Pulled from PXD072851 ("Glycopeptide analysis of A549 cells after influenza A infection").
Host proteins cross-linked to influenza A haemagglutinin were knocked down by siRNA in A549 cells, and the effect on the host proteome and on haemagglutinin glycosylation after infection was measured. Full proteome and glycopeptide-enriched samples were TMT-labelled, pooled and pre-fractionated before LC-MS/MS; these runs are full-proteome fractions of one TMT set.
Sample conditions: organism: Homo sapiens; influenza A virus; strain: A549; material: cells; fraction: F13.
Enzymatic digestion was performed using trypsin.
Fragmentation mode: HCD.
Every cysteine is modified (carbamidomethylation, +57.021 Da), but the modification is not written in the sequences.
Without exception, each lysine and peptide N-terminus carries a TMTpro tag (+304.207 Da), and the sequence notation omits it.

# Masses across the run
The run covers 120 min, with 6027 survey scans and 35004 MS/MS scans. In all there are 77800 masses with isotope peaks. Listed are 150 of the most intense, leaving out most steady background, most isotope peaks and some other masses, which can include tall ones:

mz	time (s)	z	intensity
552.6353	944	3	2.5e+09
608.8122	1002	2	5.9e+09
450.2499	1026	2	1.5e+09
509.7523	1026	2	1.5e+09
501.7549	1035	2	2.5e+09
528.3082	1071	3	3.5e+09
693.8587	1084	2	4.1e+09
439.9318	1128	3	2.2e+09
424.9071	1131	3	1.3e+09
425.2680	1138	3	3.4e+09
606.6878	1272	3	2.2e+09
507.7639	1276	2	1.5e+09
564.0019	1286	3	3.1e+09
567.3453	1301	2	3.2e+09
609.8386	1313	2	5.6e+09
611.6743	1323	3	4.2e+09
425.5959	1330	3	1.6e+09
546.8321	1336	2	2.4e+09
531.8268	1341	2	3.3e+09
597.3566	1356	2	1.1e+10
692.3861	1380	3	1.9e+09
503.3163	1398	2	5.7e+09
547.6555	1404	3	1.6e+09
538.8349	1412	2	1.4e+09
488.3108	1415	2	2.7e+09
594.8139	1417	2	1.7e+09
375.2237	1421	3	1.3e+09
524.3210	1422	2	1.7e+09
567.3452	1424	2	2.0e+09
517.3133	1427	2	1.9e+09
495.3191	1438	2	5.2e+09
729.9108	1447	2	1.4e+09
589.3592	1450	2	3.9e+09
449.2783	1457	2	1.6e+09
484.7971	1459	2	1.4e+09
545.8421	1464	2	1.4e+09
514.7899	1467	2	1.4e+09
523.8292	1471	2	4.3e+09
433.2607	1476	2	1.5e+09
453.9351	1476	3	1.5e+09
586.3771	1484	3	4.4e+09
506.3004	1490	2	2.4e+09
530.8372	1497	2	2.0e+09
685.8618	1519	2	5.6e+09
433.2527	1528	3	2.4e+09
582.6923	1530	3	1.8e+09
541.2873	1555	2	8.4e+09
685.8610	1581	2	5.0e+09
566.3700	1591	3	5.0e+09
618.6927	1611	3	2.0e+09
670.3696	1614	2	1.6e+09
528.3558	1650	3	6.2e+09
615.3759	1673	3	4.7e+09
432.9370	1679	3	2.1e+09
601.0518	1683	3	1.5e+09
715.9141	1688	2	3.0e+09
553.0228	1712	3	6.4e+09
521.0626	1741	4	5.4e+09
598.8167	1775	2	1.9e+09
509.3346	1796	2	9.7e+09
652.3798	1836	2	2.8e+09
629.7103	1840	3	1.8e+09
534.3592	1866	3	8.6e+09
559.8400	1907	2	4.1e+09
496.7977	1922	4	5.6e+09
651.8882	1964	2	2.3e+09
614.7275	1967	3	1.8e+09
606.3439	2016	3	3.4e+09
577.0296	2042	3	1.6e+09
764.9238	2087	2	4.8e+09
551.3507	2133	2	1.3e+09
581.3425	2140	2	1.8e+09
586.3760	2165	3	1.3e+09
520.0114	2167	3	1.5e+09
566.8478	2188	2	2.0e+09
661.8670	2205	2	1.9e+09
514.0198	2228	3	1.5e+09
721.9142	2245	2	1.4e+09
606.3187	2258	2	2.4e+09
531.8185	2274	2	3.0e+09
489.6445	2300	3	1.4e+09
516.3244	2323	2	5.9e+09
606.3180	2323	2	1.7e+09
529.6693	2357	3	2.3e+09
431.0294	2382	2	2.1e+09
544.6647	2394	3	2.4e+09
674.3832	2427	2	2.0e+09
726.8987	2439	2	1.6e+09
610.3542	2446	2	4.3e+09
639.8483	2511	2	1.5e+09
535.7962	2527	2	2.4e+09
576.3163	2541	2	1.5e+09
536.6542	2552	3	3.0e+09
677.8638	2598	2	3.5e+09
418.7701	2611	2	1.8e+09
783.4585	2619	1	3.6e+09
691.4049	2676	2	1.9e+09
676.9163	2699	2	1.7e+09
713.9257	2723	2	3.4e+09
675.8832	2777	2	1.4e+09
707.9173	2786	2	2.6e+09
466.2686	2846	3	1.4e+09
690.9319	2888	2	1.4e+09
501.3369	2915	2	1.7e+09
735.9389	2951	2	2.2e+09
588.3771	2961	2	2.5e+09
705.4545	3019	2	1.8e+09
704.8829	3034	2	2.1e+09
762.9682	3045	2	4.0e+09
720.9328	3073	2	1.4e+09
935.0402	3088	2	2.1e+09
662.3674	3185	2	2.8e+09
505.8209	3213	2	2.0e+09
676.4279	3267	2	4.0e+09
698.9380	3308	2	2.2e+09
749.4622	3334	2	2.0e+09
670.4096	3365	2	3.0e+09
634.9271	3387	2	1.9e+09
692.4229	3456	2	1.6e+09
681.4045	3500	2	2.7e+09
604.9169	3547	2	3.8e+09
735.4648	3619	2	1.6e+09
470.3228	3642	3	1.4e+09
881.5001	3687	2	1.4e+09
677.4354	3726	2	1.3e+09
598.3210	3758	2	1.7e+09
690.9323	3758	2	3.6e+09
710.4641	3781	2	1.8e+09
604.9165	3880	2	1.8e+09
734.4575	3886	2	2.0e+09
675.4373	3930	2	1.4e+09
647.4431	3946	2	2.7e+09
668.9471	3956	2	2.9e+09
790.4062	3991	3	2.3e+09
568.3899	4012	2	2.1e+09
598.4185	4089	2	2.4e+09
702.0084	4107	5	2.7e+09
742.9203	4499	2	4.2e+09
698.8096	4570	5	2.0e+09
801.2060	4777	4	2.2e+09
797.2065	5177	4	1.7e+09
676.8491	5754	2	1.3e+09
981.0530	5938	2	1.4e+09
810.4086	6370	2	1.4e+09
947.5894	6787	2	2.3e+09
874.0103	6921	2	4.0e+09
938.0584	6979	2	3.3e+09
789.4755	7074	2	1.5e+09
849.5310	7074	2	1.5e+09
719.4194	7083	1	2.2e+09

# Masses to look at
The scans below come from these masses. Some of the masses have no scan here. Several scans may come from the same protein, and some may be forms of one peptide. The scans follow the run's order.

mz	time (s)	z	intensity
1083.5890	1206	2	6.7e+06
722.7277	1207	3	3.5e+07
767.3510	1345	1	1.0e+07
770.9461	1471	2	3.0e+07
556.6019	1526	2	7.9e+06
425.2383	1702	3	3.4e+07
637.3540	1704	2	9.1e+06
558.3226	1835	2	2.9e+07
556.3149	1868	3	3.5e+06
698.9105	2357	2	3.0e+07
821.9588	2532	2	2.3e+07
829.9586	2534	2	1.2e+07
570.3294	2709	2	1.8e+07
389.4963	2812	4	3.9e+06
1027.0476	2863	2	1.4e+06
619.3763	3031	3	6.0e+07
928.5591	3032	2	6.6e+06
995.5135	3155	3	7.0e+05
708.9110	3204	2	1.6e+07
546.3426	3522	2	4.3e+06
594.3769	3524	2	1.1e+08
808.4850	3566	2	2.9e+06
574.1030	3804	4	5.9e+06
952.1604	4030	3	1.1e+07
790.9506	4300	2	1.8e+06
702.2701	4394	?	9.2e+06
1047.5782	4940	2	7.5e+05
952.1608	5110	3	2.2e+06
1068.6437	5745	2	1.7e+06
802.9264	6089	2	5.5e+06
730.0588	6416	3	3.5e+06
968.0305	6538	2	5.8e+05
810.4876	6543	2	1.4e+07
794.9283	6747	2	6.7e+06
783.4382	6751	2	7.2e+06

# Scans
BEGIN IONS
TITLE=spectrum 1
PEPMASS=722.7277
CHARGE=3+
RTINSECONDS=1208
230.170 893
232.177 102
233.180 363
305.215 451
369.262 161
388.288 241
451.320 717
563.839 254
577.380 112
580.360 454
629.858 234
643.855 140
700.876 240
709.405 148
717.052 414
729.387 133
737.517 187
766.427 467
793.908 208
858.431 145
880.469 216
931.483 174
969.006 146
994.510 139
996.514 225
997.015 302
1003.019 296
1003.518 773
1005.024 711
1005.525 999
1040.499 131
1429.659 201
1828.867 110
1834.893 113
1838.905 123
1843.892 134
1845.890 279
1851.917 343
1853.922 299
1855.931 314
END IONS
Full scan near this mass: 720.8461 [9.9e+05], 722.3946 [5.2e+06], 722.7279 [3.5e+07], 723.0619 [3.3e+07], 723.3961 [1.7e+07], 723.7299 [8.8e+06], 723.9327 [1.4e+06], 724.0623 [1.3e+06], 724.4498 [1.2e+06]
Call: KTSSNCNGEEK
How sure: 0.99
Marked peaks:
451.32  y1
766.43  y4
580.36  y2
305.22  tag ion
717.05  prec-NH3^3
563.84  b5^2
700.88  b7^2
880.47  y5
793.91  b9^2
1429.66  y10
737.52  b1
369.26  b1^2
709.41  y3
858.43  b10^2
643.86  b6^2
729.39  b8^2
1040.50  y6

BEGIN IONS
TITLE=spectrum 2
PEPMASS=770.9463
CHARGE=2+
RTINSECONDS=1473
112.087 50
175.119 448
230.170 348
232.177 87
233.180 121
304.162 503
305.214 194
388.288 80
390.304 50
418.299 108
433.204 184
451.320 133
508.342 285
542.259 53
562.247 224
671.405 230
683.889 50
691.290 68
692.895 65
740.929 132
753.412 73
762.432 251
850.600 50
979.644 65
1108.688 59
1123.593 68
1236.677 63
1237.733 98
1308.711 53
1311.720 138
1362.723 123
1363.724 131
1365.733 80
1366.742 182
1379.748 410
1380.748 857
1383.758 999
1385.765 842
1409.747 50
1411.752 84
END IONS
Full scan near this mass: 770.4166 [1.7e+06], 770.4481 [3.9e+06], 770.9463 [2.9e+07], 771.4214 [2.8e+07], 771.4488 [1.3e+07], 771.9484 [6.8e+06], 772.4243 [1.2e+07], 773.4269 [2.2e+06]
Call: LKEEEER
How sure: 0.75
Next best: IKEEEER (confidence 0.25)
The sequence fits with Ile and with Leu.
Marked peaks for the leading candidate:
304.16  y2
175.12  y1
762.43  prec-NH3^2
562.25  y4
305.21  tag ion
433.20  y3
418.30  b1
1237.73  b5
691.29  y5
1123.59  y6
979.64  b3
1108.69  b4
850.60  b2
683.89  b6^2
112.09  imm. R-NH3
390.30  a1

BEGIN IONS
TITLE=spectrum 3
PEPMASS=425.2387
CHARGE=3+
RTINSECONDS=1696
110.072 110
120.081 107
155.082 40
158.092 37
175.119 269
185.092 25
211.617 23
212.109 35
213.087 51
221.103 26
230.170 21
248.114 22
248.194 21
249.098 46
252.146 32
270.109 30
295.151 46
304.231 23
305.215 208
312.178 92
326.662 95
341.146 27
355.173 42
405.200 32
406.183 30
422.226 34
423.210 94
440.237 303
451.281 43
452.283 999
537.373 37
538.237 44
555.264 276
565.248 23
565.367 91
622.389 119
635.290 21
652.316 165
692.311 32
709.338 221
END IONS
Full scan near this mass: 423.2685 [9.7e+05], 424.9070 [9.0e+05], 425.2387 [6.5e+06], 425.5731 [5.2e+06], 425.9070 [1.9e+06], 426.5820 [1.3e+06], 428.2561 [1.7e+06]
Call: FIGPDQHR
How sure: 0.99
Marked peaks:
452.28  b1
440.24  y3
555.26  y4
175.12  y1
709.34  y6
305.22  tag ion
652.32  y5
622.39  b3
110.07  imm. H
120.08  imm. F
326.66  y5^2
423.21  y3-NH3
312.18  y2
565.37  b2
213.09  internal PD
295.15  y2-NH3
538.24  y4-NH3
355.17  y6^2
155.08  internal GP
158.09  y1-NH3
537.37  a2
212.11  y3-NH3^2
422.23  y3-H2O
692.31  y6-NH3
270.11  internal GPD
341.15  internal PDQ
185.09  internal PD-CO
635.29  y5-NH3

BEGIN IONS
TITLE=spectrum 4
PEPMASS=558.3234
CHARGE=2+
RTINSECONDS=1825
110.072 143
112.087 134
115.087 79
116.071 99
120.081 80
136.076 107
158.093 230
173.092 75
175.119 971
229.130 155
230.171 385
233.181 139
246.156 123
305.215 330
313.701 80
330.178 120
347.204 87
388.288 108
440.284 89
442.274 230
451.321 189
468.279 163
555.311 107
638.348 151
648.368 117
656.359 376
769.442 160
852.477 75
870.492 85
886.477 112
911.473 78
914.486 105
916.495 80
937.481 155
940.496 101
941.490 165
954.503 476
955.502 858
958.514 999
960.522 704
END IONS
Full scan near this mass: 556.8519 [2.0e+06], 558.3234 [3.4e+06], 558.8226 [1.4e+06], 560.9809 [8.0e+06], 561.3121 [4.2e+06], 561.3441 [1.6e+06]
Call: YSTLTAR
How sure: 0.99
Marked peaks:
175.12  y1
656.36  b3
305.22  tag ion
442.27  y4-H2O
158.09  y1-NH3
468.28  b1
769.44  b4
229.13  y2-NH3
638.35  b3-H2O
112.09  imm. R-NH3
246.16  y2
330.18  y3-NH3
648.37  y6
555.31  b2
136.08  imm. Y
440.28  a1
347.20  y3
870.49  b5
852.48  b5-H2O

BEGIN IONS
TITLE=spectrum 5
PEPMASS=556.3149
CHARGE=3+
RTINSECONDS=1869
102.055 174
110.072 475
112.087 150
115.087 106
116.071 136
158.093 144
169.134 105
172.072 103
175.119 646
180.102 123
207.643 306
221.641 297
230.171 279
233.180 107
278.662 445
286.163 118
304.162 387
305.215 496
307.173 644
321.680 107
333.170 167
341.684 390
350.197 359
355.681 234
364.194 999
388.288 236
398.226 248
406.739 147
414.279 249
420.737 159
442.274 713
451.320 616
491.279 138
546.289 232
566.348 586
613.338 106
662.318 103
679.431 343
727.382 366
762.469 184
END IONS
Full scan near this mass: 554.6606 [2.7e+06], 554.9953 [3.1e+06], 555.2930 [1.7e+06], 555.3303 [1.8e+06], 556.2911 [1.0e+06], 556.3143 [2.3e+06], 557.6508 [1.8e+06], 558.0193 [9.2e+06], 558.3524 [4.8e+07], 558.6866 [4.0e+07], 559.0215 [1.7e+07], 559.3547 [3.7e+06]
Call: HNGNIM[Oxidation]LDK picked at isotope +1
How sure: 0.99
Marked peaks:
364.19  b4^2
442.27  b1
307.17  b3^2
451.32  y1
566.35  y2
305.22  tag ion
110.07  imm. H
278.66  b2^2
727.38  b4
679.43  y3
221.64  b1^2
414.28  a1
355.68  b4-NH3^2
762.47  y4-CH4SO
420.74  b5^2
613.34  b3
172.07  internal NG

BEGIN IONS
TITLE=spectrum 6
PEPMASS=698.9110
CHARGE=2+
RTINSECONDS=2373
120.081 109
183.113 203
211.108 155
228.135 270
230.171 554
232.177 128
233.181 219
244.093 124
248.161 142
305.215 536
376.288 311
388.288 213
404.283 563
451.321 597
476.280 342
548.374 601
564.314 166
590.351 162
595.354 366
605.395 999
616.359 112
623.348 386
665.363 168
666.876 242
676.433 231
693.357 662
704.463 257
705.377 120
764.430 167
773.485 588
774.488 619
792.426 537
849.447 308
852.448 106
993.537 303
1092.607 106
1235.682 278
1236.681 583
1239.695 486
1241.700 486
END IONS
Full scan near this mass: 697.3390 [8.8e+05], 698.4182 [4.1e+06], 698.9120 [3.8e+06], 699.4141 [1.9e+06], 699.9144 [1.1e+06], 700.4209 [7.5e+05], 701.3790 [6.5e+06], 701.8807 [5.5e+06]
Call: VCEVGPK
How sure: 0.99
Marked peaks:
605.40  y3
693.36  b3
548.37  y2
451.32  y1
404.28  b1
792.43  b4
305.22  tag ion
376.29  a1
849.45  b5
993.54  y6
704.46  y4
665.36  a3
764.43  a4
564.31  b2

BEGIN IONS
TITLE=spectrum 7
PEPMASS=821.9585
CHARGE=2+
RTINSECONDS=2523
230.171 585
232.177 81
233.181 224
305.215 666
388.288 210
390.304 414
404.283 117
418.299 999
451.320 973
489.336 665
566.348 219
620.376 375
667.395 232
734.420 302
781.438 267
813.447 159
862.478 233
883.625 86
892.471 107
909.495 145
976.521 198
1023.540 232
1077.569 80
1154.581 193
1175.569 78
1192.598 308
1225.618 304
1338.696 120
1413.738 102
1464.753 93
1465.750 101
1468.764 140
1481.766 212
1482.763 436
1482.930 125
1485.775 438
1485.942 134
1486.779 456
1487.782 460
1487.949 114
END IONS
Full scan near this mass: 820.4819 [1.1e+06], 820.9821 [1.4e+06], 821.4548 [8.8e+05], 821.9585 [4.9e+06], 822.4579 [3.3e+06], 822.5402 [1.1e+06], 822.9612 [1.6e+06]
Call: LAMNQNTDK
How sure: 0.99
Marked peaks:
418.30  b1
451.32  y1
305.22  tag ion
489.34  b2
390.30  a1
620.38  b3
1192.60  b8
1225.62  y8
734.42  b4
781.44  y4
862.48  b5
667.40  y3
1023.54  y6
566.35  y2
976.52  b6
1154.58  y7
813.45  prec-NH3^2
909.50  y5
892.47  y5-NH3
1077.57  b7
1175.57  b8-NH3

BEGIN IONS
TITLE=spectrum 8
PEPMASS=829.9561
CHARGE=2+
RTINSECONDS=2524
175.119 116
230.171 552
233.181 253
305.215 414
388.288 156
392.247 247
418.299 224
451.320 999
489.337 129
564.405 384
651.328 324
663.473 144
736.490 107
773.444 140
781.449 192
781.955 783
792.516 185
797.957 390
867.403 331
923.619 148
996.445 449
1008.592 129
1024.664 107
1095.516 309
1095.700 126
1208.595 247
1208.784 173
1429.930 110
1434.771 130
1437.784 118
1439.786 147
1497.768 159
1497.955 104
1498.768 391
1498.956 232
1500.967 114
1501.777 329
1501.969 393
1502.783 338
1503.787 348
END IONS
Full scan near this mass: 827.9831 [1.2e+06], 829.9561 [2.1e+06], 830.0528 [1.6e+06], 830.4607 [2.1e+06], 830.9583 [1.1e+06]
Against scan 7, the neutral mass is about 16.00 Da heavier. The peaks in common include that scan's b1, b2 and y1. Moved by the same mass: scan 7's b8 to 1208.60.
Call: LAM[Oxidation]NQNTDK
How sure: 0.99
Marked peaks:
451.32  y1
305.22  tag ion
797.96  prec-CH4SO^2
1208.60  b8
418.30  b1
489.34  b2

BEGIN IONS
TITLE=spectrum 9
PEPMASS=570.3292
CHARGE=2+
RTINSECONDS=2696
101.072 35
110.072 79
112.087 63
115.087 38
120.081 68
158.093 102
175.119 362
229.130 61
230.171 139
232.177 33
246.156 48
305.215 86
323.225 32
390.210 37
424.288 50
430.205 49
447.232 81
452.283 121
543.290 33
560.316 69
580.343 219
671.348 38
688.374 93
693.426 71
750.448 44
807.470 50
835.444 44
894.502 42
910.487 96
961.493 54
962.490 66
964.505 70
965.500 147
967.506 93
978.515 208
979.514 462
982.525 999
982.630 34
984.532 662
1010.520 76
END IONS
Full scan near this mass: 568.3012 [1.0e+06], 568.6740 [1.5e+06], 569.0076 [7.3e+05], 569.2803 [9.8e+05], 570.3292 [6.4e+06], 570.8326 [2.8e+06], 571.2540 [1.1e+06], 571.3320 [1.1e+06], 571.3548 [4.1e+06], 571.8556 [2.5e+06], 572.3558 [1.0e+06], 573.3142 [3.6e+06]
Call: FQLGGSAR
How sure: 0.99
Marked peaks:
175.12  y1
580.34  b2
452.28  b1
158.09  y1-NH3
688.37  y7
305.22  tag ion
447.23  y5
693.43  b3
560.32  y6
120.08  imm. F
112.09  imm. R-NH3
229.13  y2-NH3
424.29  a1
807.47  b5
430.21  y5-NH3
246.16  y2
750.45  b4
894.50  b6
671.35  y7-NH3
390.21  y4
101.07  imm. Q
543.29  y6-NH3

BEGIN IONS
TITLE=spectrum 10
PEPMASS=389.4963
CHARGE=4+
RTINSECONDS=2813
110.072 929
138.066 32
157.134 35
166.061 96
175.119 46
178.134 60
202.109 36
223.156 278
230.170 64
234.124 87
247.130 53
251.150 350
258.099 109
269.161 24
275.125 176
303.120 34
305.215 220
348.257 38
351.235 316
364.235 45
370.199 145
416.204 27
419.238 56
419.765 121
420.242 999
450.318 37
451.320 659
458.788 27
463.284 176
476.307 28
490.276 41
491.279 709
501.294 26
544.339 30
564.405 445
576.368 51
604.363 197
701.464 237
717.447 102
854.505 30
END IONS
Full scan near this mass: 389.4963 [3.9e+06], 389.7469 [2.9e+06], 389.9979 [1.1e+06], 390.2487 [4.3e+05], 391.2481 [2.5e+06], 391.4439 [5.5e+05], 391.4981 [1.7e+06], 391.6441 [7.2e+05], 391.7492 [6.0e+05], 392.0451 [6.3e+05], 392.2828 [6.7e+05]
Call: DALLHHIK
How sure: 0.99
Marked peaks:
420.24  b1
110.07  imm. H
491.28  b2
451.32  y1
564.41  y2
251.15  internal LH
351.24  y3^2
223.16  internal LH-CO
701.46  y3
305.22  tag ion
604.36  b3
275.13  internal HH
463.28  a2
419.77  y4^2
717.45  b4
247.13  internal HH-CO
576.37  a3
364.24  internal LLH
854.51  b5
476.31  y5^2
501.29  internal LLHH

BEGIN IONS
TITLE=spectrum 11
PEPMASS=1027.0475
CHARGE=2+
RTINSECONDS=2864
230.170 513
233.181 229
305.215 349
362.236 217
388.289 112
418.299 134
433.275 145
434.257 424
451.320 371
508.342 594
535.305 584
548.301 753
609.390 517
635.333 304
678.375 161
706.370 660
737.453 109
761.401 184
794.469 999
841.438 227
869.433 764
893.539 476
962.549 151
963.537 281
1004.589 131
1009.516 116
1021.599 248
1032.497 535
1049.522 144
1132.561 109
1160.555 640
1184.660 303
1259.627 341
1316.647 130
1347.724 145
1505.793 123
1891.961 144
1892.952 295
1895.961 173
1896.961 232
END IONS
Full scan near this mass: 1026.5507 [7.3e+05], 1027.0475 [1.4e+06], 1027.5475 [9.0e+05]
Call: GADSAYYQVGQTGK
How sure: 0.99
Marked peaks:
794.47  y5
869.43  b6
548.30  b3
706.37  b5
1160.56  b8
508.34  y2
1032.50  b7
609.39  y3
893.54  y6
451.32  y1
305.22  tag ion
1259.63  b9
635.33  b4
1184.66  y8
1021.60  y7
841.44  a6
362.24  b1
678.38  a5
1347.72  y9
433.28  b2
1316.65  b10
1505.79  y11
1132.56  a8
737.45  y4

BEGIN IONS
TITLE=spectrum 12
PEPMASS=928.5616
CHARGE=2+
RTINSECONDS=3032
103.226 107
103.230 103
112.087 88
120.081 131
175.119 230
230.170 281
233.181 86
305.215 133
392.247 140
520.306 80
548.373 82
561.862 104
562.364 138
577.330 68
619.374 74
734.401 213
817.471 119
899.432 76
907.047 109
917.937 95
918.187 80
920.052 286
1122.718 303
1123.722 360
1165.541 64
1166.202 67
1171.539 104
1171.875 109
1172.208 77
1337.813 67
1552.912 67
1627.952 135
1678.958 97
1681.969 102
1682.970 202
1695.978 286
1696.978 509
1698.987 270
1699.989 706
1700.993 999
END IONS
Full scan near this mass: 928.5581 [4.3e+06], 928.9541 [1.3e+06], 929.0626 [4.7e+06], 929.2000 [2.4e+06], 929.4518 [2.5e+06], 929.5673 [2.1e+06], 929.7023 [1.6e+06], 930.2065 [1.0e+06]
Call: SQVDKLTLTSR
How sure: 0.99
Marked peaks:
1123.72  y7 13C
1122.72  y7
920.05  prec-NH3^2
175.12  y1
734.40  b4
392.25  b1
562.36  y7^2 13C
305.22  tag ion
561.86  y7^2
112.09  imm. R-NH3
520.31  b2
619.37  b3
577.33  y5

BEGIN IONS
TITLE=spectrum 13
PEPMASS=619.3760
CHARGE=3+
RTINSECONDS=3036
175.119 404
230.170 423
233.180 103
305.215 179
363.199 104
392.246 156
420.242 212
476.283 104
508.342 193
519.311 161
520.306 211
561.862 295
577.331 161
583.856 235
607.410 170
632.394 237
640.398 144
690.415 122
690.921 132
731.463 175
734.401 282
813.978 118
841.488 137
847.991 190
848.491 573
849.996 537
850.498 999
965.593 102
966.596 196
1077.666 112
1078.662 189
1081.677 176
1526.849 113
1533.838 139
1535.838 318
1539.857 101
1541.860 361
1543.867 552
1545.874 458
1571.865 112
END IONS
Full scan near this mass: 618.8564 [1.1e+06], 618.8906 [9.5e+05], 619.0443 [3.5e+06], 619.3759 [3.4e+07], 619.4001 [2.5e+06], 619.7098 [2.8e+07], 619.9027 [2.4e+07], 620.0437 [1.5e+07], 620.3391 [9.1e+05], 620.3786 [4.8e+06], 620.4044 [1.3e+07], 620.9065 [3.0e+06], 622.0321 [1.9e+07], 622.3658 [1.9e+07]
The same neutral mass as scan 12, at another charge and at about the same time. Shared peaks include scan 12's b1, b2, b4, y1, y5 and y7^2.
Call: SQVDKLTLTSR
How sure: 0.99
Marked peaks:
175.12  y1
561.86  y7^2
734.40  b4
583.86  b5^2
520.31  b2
305.22  tag ion
577.33  y5
392.25  b1
640.40  b6^2
690.92  b7^2
690.42  y6
476.28  y4
363.20  y3

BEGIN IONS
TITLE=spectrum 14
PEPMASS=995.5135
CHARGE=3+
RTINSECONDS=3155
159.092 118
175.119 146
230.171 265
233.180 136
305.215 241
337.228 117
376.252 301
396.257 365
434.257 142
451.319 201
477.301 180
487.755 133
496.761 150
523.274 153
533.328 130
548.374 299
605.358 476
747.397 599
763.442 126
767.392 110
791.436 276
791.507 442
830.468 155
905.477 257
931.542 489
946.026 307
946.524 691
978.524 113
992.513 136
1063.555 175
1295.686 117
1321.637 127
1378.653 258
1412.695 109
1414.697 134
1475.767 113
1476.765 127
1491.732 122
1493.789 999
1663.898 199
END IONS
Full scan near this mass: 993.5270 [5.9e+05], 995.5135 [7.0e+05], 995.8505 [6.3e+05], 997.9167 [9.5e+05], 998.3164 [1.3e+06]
Call: ATQWNSAEEGLPTNSTSDSRPK
How sure: 0.99
Marked peaks:
1493.79  y11
747.40  y11^2
605.36  b3
791.51  y4
396.26  y4^2
376.25  b1
548.37  y2
791.44  b4
1378.65  b10
905.48  b5
305.22  tag ion
451.32  y1
1663.90  y13
477.30  b2
1063.56  b7
992.51  b6
1321.64  b9
1476.77  y11-NH3
763.44  a4
1491.73  b11
159.09  imm. W
1295.69  y9
1475.77  y11-H2O

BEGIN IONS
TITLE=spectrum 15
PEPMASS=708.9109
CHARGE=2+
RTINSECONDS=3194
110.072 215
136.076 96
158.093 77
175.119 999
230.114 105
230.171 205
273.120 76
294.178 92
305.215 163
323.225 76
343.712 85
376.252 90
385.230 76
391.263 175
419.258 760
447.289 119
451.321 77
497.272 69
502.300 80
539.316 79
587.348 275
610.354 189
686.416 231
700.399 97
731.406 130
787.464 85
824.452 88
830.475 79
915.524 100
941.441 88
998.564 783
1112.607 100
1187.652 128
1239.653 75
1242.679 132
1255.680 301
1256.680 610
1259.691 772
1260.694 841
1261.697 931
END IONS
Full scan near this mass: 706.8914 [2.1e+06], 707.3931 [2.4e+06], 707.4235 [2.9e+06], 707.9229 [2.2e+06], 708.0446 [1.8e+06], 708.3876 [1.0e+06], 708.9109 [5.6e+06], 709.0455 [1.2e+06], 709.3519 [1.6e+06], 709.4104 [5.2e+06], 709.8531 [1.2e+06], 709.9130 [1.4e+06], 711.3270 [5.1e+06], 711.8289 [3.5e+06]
Call: NPAVTQLVDR
How sure: 0.99
Marked peaks:
175.12  y1
998.56  y9
419.26  b1
587.35  b3
686.42  b4
610.35  internal PAVTQL
391.26  a1
305.22  tag ion
731.41  y6
230.11  internal TQ
915.52  b6
700.40  prec-NH3^2
787.46  b5
502.30  y4
830.48  y7
158.09  y1-NH3
273.12  y2-NH3
497.27  internal PAVTQ

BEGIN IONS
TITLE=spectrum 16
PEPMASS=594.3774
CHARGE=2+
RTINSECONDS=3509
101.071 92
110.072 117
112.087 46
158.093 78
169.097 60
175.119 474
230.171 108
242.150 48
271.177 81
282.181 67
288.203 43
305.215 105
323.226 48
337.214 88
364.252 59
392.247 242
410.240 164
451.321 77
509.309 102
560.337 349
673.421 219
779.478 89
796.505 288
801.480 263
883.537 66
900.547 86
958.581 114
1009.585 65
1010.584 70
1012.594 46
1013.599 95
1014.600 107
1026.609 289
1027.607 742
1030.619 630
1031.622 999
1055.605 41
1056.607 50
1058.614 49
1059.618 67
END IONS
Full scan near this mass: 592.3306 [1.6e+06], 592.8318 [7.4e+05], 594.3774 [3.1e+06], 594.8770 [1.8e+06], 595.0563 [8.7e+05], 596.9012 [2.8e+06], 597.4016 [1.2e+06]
Call: SPALQVLR
How sure: 0.99
Marked peaks:
175.12  y1
560.34  b3
796.51  y7
801.48  b5
392.25  b1
673.42  b4
410.24  internal PALQ
305.22  tag ion
509.31  internal PALQV
101.07  imm. Q
779.48  y7-NH3
900.55  b6
271.18  y2-NH3
158.09  y1-NH3
282.18  internal PAL
364.25  a1
112.09  imm. R-NH3
288.20  y2

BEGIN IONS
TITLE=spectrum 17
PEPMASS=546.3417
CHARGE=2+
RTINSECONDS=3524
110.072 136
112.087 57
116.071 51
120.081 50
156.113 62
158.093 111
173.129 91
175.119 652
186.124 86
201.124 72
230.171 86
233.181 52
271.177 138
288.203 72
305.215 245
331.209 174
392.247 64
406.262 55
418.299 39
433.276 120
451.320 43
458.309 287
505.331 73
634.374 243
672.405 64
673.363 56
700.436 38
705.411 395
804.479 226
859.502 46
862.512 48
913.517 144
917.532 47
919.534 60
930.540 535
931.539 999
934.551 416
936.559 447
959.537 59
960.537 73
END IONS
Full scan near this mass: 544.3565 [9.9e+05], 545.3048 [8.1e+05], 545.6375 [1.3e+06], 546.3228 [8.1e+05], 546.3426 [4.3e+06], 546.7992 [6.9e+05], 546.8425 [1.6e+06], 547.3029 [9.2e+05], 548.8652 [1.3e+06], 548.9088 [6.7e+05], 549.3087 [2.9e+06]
Call: SLEAVIR
How sure: 0.99
Marked peaks:
175.12  y1
705.41  b4
458.31  y4
305.22  tag ion
634.37  b3
804.48  b5
271.18  y2-NH3
158.09  y1-NH3
505.33  b2
288.20  y2
392.25  b1
112.09  imm. R-NH3
700.44  y6

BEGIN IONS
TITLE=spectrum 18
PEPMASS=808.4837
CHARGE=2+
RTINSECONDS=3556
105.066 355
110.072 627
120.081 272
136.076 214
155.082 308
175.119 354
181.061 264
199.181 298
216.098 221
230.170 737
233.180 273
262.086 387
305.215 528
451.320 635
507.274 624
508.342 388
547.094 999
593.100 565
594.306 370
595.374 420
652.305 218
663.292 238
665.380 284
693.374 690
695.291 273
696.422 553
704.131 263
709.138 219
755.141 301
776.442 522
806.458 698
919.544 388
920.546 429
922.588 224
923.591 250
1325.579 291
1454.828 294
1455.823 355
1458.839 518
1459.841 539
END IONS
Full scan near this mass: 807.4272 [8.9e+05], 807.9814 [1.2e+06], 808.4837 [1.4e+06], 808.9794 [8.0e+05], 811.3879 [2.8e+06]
Call: SDSVLLTSGK picked at isotope +1
How sure: 0.99
Marked peaks:
806.46  b5
693.37  b4
451.32  y1
507.27  b2
696.42  y4
305.22  tag ion
920.55  b6 13C
595.37  y3
919.54  b6
508.34  y2
594.31  b3
665.38  a4
923.59  y6 13C
922.59  y6

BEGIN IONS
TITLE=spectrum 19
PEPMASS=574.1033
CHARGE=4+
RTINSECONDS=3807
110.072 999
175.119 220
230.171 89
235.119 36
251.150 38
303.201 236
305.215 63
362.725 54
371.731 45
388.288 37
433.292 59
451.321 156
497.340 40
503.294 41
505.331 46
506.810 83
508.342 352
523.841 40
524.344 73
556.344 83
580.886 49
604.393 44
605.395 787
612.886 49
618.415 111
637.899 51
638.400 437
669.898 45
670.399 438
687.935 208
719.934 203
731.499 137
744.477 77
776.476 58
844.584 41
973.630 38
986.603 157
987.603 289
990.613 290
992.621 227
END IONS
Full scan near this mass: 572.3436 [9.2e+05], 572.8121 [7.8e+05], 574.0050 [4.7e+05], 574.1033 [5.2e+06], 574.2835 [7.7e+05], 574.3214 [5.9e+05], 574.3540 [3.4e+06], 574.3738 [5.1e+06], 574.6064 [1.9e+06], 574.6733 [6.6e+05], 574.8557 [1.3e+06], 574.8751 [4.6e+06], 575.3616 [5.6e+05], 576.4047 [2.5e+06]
Call: KQM[Oxidation]VIDVLHPGK
How sure: 0.99
Marked peaks:
110.07  imm. H
605.40  y3
670.40  b6^2
508.34  y2
303.20  y3^2
719.93  b7^2
451.32  y1
556.34  b4^2
506.81  b3^2
305.22  tag ion
433.29  b2^2
776.48  b8^2
612.89  b5^2
371.73  y4^2
251.15  internal LH
235.12  internal HP

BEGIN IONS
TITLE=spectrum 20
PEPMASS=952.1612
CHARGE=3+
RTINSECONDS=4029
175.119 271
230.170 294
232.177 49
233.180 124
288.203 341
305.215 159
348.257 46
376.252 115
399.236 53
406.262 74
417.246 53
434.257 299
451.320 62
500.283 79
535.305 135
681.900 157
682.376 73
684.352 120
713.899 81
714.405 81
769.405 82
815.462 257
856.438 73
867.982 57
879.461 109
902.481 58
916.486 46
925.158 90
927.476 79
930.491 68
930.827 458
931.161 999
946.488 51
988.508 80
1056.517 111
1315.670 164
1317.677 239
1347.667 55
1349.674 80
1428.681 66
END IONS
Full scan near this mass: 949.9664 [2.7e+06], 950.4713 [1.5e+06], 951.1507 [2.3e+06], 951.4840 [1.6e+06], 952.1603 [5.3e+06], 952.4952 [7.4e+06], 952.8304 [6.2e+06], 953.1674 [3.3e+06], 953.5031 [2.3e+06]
Call: ETFSSAEGTVDKDTTIM[Oxidation]ELR
How sure: 0.99
Marked peaks:
931.16  prec-CH4SO^3 13C
930.83  prec-CH4SO^3
288.20  y2
434.26  b1
175.12  y1
815.46  y7-CH4SO
305.22  tag ion
681.90  y9-CH4SO^2
535.31  b2
1056.52  b7
879.46  y7
769.41  b4
714.41  y9^2 13C
713.90  y9^2
988.51  b13^2
927.48  b6
500.28  y4-CH4SO
406.26  a1
682.38  b3
856.44  b5
930.49  y8-CH4SO
1428.68  b11
417.25  y3
399.24  y3-H2O
946.49  prec-NH3^3

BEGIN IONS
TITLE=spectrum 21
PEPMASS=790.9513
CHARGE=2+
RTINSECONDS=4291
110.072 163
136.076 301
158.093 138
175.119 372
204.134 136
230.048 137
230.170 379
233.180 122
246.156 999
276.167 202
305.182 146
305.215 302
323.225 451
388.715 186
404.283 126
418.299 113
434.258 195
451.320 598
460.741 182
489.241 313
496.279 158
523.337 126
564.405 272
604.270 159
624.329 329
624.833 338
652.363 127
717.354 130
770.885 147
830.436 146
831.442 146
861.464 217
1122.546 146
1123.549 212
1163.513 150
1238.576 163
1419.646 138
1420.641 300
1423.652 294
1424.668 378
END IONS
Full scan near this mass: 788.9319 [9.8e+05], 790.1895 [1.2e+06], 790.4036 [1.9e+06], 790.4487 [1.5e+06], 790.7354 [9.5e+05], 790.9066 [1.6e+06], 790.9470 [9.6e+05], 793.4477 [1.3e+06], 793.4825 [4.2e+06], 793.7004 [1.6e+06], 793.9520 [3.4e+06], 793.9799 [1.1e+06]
Call: unassigned

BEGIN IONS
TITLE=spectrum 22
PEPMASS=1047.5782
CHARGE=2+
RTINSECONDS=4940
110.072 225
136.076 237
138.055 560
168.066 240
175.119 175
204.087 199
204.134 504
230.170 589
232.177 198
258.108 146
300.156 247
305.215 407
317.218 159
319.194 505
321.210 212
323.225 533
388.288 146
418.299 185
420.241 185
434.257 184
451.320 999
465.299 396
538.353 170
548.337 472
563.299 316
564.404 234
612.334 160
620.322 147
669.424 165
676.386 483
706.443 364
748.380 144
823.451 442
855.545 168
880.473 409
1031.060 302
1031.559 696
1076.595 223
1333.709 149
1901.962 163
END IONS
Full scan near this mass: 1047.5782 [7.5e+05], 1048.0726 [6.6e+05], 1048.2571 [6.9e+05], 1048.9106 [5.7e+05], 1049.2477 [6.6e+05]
Call: unknown

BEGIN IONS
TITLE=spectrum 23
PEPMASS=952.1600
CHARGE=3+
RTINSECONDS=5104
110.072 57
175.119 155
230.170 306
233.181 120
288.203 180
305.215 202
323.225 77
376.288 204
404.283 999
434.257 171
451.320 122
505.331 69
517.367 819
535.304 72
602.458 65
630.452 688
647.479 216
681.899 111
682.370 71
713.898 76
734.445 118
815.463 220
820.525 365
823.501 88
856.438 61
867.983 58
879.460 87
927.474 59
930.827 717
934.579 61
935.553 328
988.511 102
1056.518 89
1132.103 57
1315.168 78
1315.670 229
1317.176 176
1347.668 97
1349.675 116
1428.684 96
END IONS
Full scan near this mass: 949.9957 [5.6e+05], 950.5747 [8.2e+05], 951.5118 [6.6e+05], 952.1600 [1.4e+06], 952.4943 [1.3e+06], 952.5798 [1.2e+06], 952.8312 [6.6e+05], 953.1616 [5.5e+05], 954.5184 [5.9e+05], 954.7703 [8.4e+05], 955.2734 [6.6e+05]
Same precursor as scan 20, but 18 min later. The peaks in common include scan 20's b6, b7, b11, b13^2, y1, y2, y7 and y9^2.
Call: ETFSSAEGTVDKDTTIM[Oxidation]ELR
How sure: 0.99
Marked peaks:
930.83  prec-CH4SO^3
815.46  y7-CH4SO
305.22  tag ion
288.20  y2
434.26  b1
175.12  y1
681.90  y9-CH4SO^2
988.51  b13^2
1428.68  b11
1056.52  b7
879.46  y7
713.90  y9^2
535.30  b2
682.37  b3
856.44  b5
927.47  b6

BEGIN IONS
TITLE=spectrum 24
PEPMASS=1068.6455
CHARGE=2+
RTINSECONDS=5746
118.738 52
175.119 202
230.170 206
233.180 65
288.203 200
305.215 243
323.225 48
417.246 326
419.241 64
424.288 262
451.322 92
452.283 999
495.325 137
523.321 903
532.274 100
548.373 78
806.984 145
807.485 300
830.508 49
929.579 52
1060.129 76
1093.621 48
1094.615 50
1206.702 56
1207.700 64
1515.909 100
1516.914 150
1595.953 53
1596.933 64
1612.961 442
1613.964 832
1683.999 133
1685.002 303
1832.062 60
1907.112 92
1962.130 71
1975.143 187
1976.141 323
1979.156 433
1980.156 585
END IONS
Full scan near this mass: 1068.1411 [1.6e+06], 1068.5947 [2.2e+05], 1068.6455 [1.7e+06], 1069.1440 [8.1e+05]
Call: FAPPLVIKEDELR picked at isotope +1
How sure: 0.99
Marked peaks:
452.28  b1
523.32  b2
1613.96  y11 13C
1612.96  y11
417.25  y3
1685.00  y12 13C
807.49  y11^2 13C
424.29  a1
305.22  tag ion
175.12  y1
288.20  y2
1516.91  y10 13C
806.98  y11^2
495.33  a2
1684.00  y12
532.27  y4
1515.91  y10
1207.70  y7 13C
1206.70  y7
929.58  b6
1094.62  y6 13C
830.51  b5
1093.62  y6

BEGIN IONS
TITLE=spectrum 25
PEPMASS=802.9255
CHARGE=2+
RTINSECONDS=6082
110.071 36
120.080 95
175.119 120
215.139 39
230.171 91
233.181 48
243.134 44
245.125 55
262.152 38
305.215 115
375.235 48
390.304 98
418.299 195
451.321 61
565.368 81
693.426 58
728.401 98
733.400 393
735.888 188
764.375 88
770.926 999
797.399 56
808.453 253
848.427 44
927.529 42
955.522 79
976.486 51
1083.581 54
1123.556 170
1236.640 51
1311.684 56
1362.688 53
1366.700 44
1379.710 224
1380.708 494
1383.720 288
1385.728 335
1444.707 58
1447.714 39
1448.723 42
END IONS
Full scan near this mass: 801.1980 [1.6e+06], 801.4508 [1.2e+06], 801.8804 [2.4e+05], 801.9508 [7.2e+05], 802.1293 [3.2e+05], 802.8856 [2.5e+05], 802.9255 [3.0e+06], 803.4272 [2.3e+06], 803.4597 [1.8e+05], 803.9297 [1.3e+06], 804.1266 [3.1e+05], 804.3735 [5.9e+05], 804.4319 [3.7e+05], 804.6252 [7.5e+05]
Call: LFQDFQM[Oxidation]LSR
How sure: 0.99
Marked peaks:
770.93  prec-CH4SO^2
733.40  y6-CH4SO
808.45  b4
418.30  b1
1123.56  y9-CH4SO
175.12  y1
305.22  tag ion
390.30  a1
120.08  imm. F
565.37  b2
955.52  b5
693.43  b3
797.40  y6
245.13  y2-NH3
1083.58  b6
976.49  y8-CH4SO
375.24  y3
848.43  y7-CH4SO
927.53  a5
262.15  y2

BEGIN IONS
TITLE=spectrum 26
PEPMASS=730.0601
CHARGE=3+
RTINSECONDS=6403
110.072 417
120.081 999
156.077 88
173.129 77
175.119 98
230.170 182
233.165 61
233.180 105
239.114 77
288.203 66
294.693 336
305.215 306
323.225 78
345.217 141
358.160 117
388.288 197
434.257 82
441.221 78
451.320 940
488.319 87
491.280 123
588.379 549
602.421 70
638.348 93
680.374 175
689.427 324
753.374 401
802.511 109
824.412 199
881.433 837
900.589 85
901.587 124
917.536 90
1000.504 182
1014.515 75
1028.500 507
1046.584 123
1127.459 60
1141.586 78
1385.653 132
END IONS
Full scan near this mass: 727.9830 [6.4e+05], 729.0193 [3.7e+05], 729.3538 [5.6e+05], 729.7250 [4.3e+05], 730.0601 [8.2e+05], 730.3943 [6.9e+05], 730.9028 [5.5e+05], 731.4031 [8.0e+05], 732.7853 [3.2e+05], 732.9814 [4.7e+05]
Call: GEFDAGFIEDLTHK picked at isotope +1
How sure: 0.99
Marked peaks:
120.08  imm. F
451.32  y1
881.43  b6
588.38  y2
1028.50  b7
110.07  imm. H
753.37  b4
294.69  y2^2
689.43  y3
305.22  tag ion
824.41  b5
1000.50  a7
345.22  y3^2
1385.65  b10
491.28  b2
1046.58  y6
358.16  internal IED
802.51  y4
638.35  b3
917.54  y5
1141.59  b8
239.11  internal TH

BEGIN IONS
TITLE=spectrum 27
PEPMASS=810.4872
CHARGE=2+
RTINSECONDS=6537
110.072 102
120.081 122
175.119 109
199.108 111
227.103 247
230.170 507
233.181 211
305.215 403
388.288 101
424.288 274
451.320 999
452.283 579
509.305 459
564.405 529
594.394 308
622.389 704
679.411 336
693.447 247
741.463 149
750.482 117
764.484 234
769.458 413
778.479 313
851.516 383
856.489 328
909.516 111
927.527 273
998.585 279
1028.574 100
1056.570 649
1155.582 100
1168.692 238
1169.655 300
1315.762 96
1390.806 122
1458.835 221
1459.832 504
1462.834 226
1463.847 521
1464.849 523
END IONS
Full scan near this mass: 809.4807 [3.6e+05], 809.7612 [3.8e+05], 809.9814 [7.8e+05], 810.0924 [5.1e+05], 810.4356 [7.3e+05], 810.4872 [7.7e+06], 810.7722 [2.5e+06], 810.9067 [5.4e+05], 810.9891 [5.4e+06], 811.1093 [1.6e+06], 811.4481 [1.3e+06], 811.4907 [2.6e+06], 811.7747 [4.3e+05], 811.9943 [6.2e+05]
Call: FGLFSAEIK
How sure: 0.99
Marked peaks:
451.32  y1
622.39  b3
1056.57  b7
452.28  b1
564.41  y2
509.31  b2
769.46  b4
305.22  tag ion
851.52  y5
856.49  b5
594.39  a3
1169.66  b8
998.59  y6
424.29  a1
927.53  b6
693.45  y3
1168.69  y8
764.48  y4
741.46  a4
120.08  imm. F
909.52  b6-H2O
1028.57  a7

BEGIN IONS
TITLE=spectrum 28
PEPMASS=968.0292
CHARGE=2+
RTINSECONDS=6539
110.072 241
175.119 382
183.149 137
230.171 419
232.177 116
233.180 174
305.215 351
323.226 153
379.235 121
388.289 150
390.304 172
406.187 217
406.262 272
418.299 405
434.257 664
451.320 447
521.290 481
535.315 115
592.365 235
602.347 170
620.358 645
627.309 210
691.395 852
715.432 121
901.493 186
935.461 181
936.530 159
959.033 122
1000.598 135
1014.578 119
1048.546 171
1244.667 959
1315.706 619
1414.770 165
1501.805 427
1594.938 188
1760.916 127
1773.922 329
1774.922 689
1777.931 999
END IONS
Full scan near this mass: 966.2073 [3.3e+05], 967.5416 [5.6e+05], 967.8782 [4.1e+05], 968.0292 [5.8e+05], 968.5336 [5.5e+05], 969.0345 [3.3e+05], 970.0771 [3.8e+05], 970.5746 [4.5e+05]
Call: ESVAPVLSVLTECAR
How sure: 0.99
Marked peaks:
1244.67  y11
691.40  b4
434.26  b1
620.36  b3
1315.71  y12
521.29  b2
1501.81  y14
175.12  y1
305.22  tag ion
406.26  a1
592.37  a3
406.19  y3
935.46  y8
1048.55  y9
602.35  b3-H2O
1414.77  y13
1000.60  b7
959.03  prec-H2O^2

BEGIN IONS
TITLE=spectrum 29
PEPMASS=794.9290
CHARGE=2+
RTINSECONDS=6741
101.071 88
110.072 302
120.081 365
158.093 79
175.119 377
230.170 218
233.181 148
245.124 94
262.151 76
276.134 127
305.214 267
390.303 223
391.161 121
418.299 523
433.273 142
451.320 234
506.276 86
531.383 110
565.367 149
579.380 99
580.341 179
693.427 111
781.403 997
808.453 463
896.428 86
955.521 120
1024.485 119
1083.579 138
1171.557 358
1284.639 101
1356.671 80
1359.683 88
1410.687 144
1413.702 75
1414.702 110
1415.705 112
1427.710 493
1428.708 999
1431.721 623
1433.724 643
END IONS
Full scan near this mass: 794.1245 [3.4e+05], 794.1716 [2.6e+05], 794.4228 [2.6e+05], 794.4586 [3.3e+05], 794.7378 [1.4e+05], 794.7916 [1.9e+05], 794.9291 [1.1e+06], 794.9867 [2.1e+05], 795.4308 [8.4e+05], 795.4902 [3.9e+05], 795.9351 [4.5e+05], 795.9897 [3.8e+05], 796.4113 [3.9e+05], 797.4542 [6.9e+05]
Relative to scan 25, the neutral mass is about 15.99 Da lighter. Shared peaks include that scan's b1, b2, b3, b4, b5, b6, y1 and y2. Shifted by that mass: that scan's y6 to 781.40.
Call: LFQDFQMLSR
How sure: 0.99
Marked peaks:
781.40  y6
418.30  b1
808.45  b4
175.12  y1
120.08  imm. F
1171.56  y9
305.21  tag ion
390.30  a1
565.37  b2
1083.58  b6
276.13  internal FQ
391.16  internal FQD
955.52  b5
1024.49  y8
693.43  b3
245.12  y2-NH3
101.07  imm. Q
896.43  y7
506.28  y4
158.09  y1-NH3
262.15  y2

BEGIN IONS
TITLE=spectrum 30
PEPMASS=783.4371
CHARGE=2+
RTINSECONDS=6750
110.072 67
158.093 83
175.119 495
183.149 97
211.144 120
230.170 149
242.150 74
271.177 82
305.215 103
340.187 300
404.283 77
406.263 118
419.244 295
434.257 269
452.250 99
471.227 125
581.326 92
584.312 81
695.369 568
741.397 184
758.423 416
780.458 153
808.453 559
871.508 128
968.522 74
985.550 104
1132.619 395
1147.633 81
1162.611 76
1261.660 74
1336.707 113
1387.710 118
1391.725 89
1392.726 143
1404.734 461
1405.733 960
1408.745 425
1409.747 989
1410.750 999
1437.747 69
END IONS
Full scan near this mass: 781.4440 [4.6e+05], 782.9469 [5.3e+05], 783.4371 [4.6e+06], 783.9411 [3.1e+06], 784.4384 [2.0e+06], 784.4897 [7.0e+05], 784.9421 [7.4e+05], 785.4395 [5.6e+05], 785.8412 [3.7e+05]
Call: EFNIPLEMLR
How sure: 0.99
Marked peaks:
695.37  b3
808.45  b4
175.12  y1
758.42  y6
1132.62  y9
340.19  internal PLE
419.24  y3
434.26  b1
741.40  y6-NH3
780.46  a4
871.51  y7
471.23  internal PLEM
211.14  internal IP
406.26  a1
985.55  y8
305.22  tag ion
183.15  internal IP-CO
581.33  b2
158.09  y1-NH3
271.18  y2-NH3
584.31  internal PLEML
1147.63  b7
968.52  y8-NH3

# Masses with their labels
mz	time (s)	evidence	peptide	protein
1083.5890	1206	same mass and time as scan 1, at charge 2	KTSSNCNGEEK	ATRX
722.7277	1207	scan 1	KTSSNCNGEEK	ATRX
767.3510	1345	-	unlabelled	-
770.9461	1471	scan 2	LKEEEER (I or L uncertain)	ATRX (or a close relative)
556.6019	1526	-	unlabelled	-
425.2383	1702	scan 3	FIGPDQHR	PTCD3
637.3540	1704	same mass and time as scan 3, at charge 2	FIGPDQHR	PTCD3
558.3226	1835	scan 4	YSTLTAR	LMCD1
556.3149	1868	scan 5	HNGNIM[Oxidation]LDK picked at isotope +1	PI4KA (or a close relative)
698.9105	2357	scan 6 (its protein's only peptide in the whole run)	VCEVGPK	FOXK1 (rests on one peptide)
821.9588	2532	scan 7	LAMNQNTDK	ATRX
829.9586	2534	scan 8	LAM[Oxidation]NQNTDK	ATRX
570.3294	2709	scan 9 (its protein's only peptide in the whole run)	FQLGGSAR	C11orf68 (rests on one peptide)
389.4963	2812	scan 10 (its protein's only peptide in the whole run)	DALLHHIK	BLTP3B (rests on one peptide)
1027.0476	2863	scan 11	GADSAYYQVGQTGK	PIKFYVE
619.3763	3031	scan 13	SQVDKLTLTSR	OAT
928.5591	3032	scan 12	SQVDKLTLTSR	OAT
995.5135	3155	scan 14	ATQWNSAEEGLPTNSTSDSRPK	PIKFYVE
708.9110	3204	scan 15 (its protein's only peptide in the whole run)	NPAVTQLVDR	CPD (rests on one peptide)
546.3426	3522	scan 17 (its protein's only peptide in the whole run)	SLEAVIR	HDAC7 (rests on one peptide)
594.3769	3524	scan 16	SPALQVLR	PTCD3
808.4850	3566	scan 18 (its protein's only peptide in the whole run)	SDSVLLTSGK picked at isotope +1	BLTP3B (rests on one peptide)
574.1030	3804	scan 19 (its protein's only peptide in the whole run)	KQM[Oxidation]VIDVLHPGK	RPS24 (rests on one peptide)
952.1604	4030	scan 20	ETFSSAEGTVDKDTTIM[Oxidation]ELR	ATRX
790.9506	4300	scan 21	unlabelled	-
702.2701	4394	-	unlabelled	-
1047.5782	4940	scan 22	unlabelled	-
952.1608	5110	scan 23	ETFSSAEGTVDKDTTIM[Oxidation]ELR	ATRX
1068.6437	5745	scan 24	FAPPLVIKEDELR picked at isotope +1	OAT
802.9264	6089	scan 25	LFQDFQM[Oxidation]LSR	ATRX
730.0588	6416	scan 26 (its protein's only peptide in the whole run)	GEFDAGFIEDLTHK picked at isotope +1	CCDC61 (rests on one peptide)
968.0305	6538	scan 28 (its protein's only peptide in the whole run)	ESVAPVLSVLTECAR	RIC8A (rests on one peptide)
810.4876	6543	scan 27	FGLFSAEIK	PI4KA (or a close relative)
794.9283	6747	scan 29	LFQDFQMLSR	ATRX
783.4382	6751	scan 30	EFNIPLEMLR	PI4KA

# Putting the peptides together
- Scans 1, 2, 7, 8, 20, 23, 25 and 29: 5 peptides of Transcriptional regulator ATRX (ATRX, P46100). These scans cover residues 38-46, 319-329, 886-905, 1497-1503 and 1872-1881 of its 2492 residues. 1 of the peptides could also come from a close relative.
- Scans 3 and 16: 2 peptides of Small ribosomal subunit protein mS39 (PTCD3, Q96EY7). These scans cover residues 351-358 and 447-454 of its 689 residues.
- Scans 5, 27 and 30: 3 peptides of Phosphatidylinositol 4-kinase alpha (PI4KA, P42356). These scans cover residues 321-330, 1264-1272 and 1959-1967 of its 2102 residues. 2 of the peptides could also come from a close relative.
- Scans 10 and 18: 2 peptides of Bridge-like lipid transfer protein family member 3B (BLTP3B, A0JNW5). These scans cover residues 1377-1386 and 1452-1459 of its 1464 residues.
- Scans 11 and 14: 2 peptides of 1-phosphatidylinositol 3-phosphate 5-kinase (PIKFYVE, Q9Y2I7). These scans cover residues 1690-1711 and 1767-1780 of its 2098 residues.
- Scans 12, 13 and 24: 2 peptides of Ornithine aminotransferase, mitochondrial (OAT, P04181). These scans cover residues 103-113 and 414-426 of its 439 residues.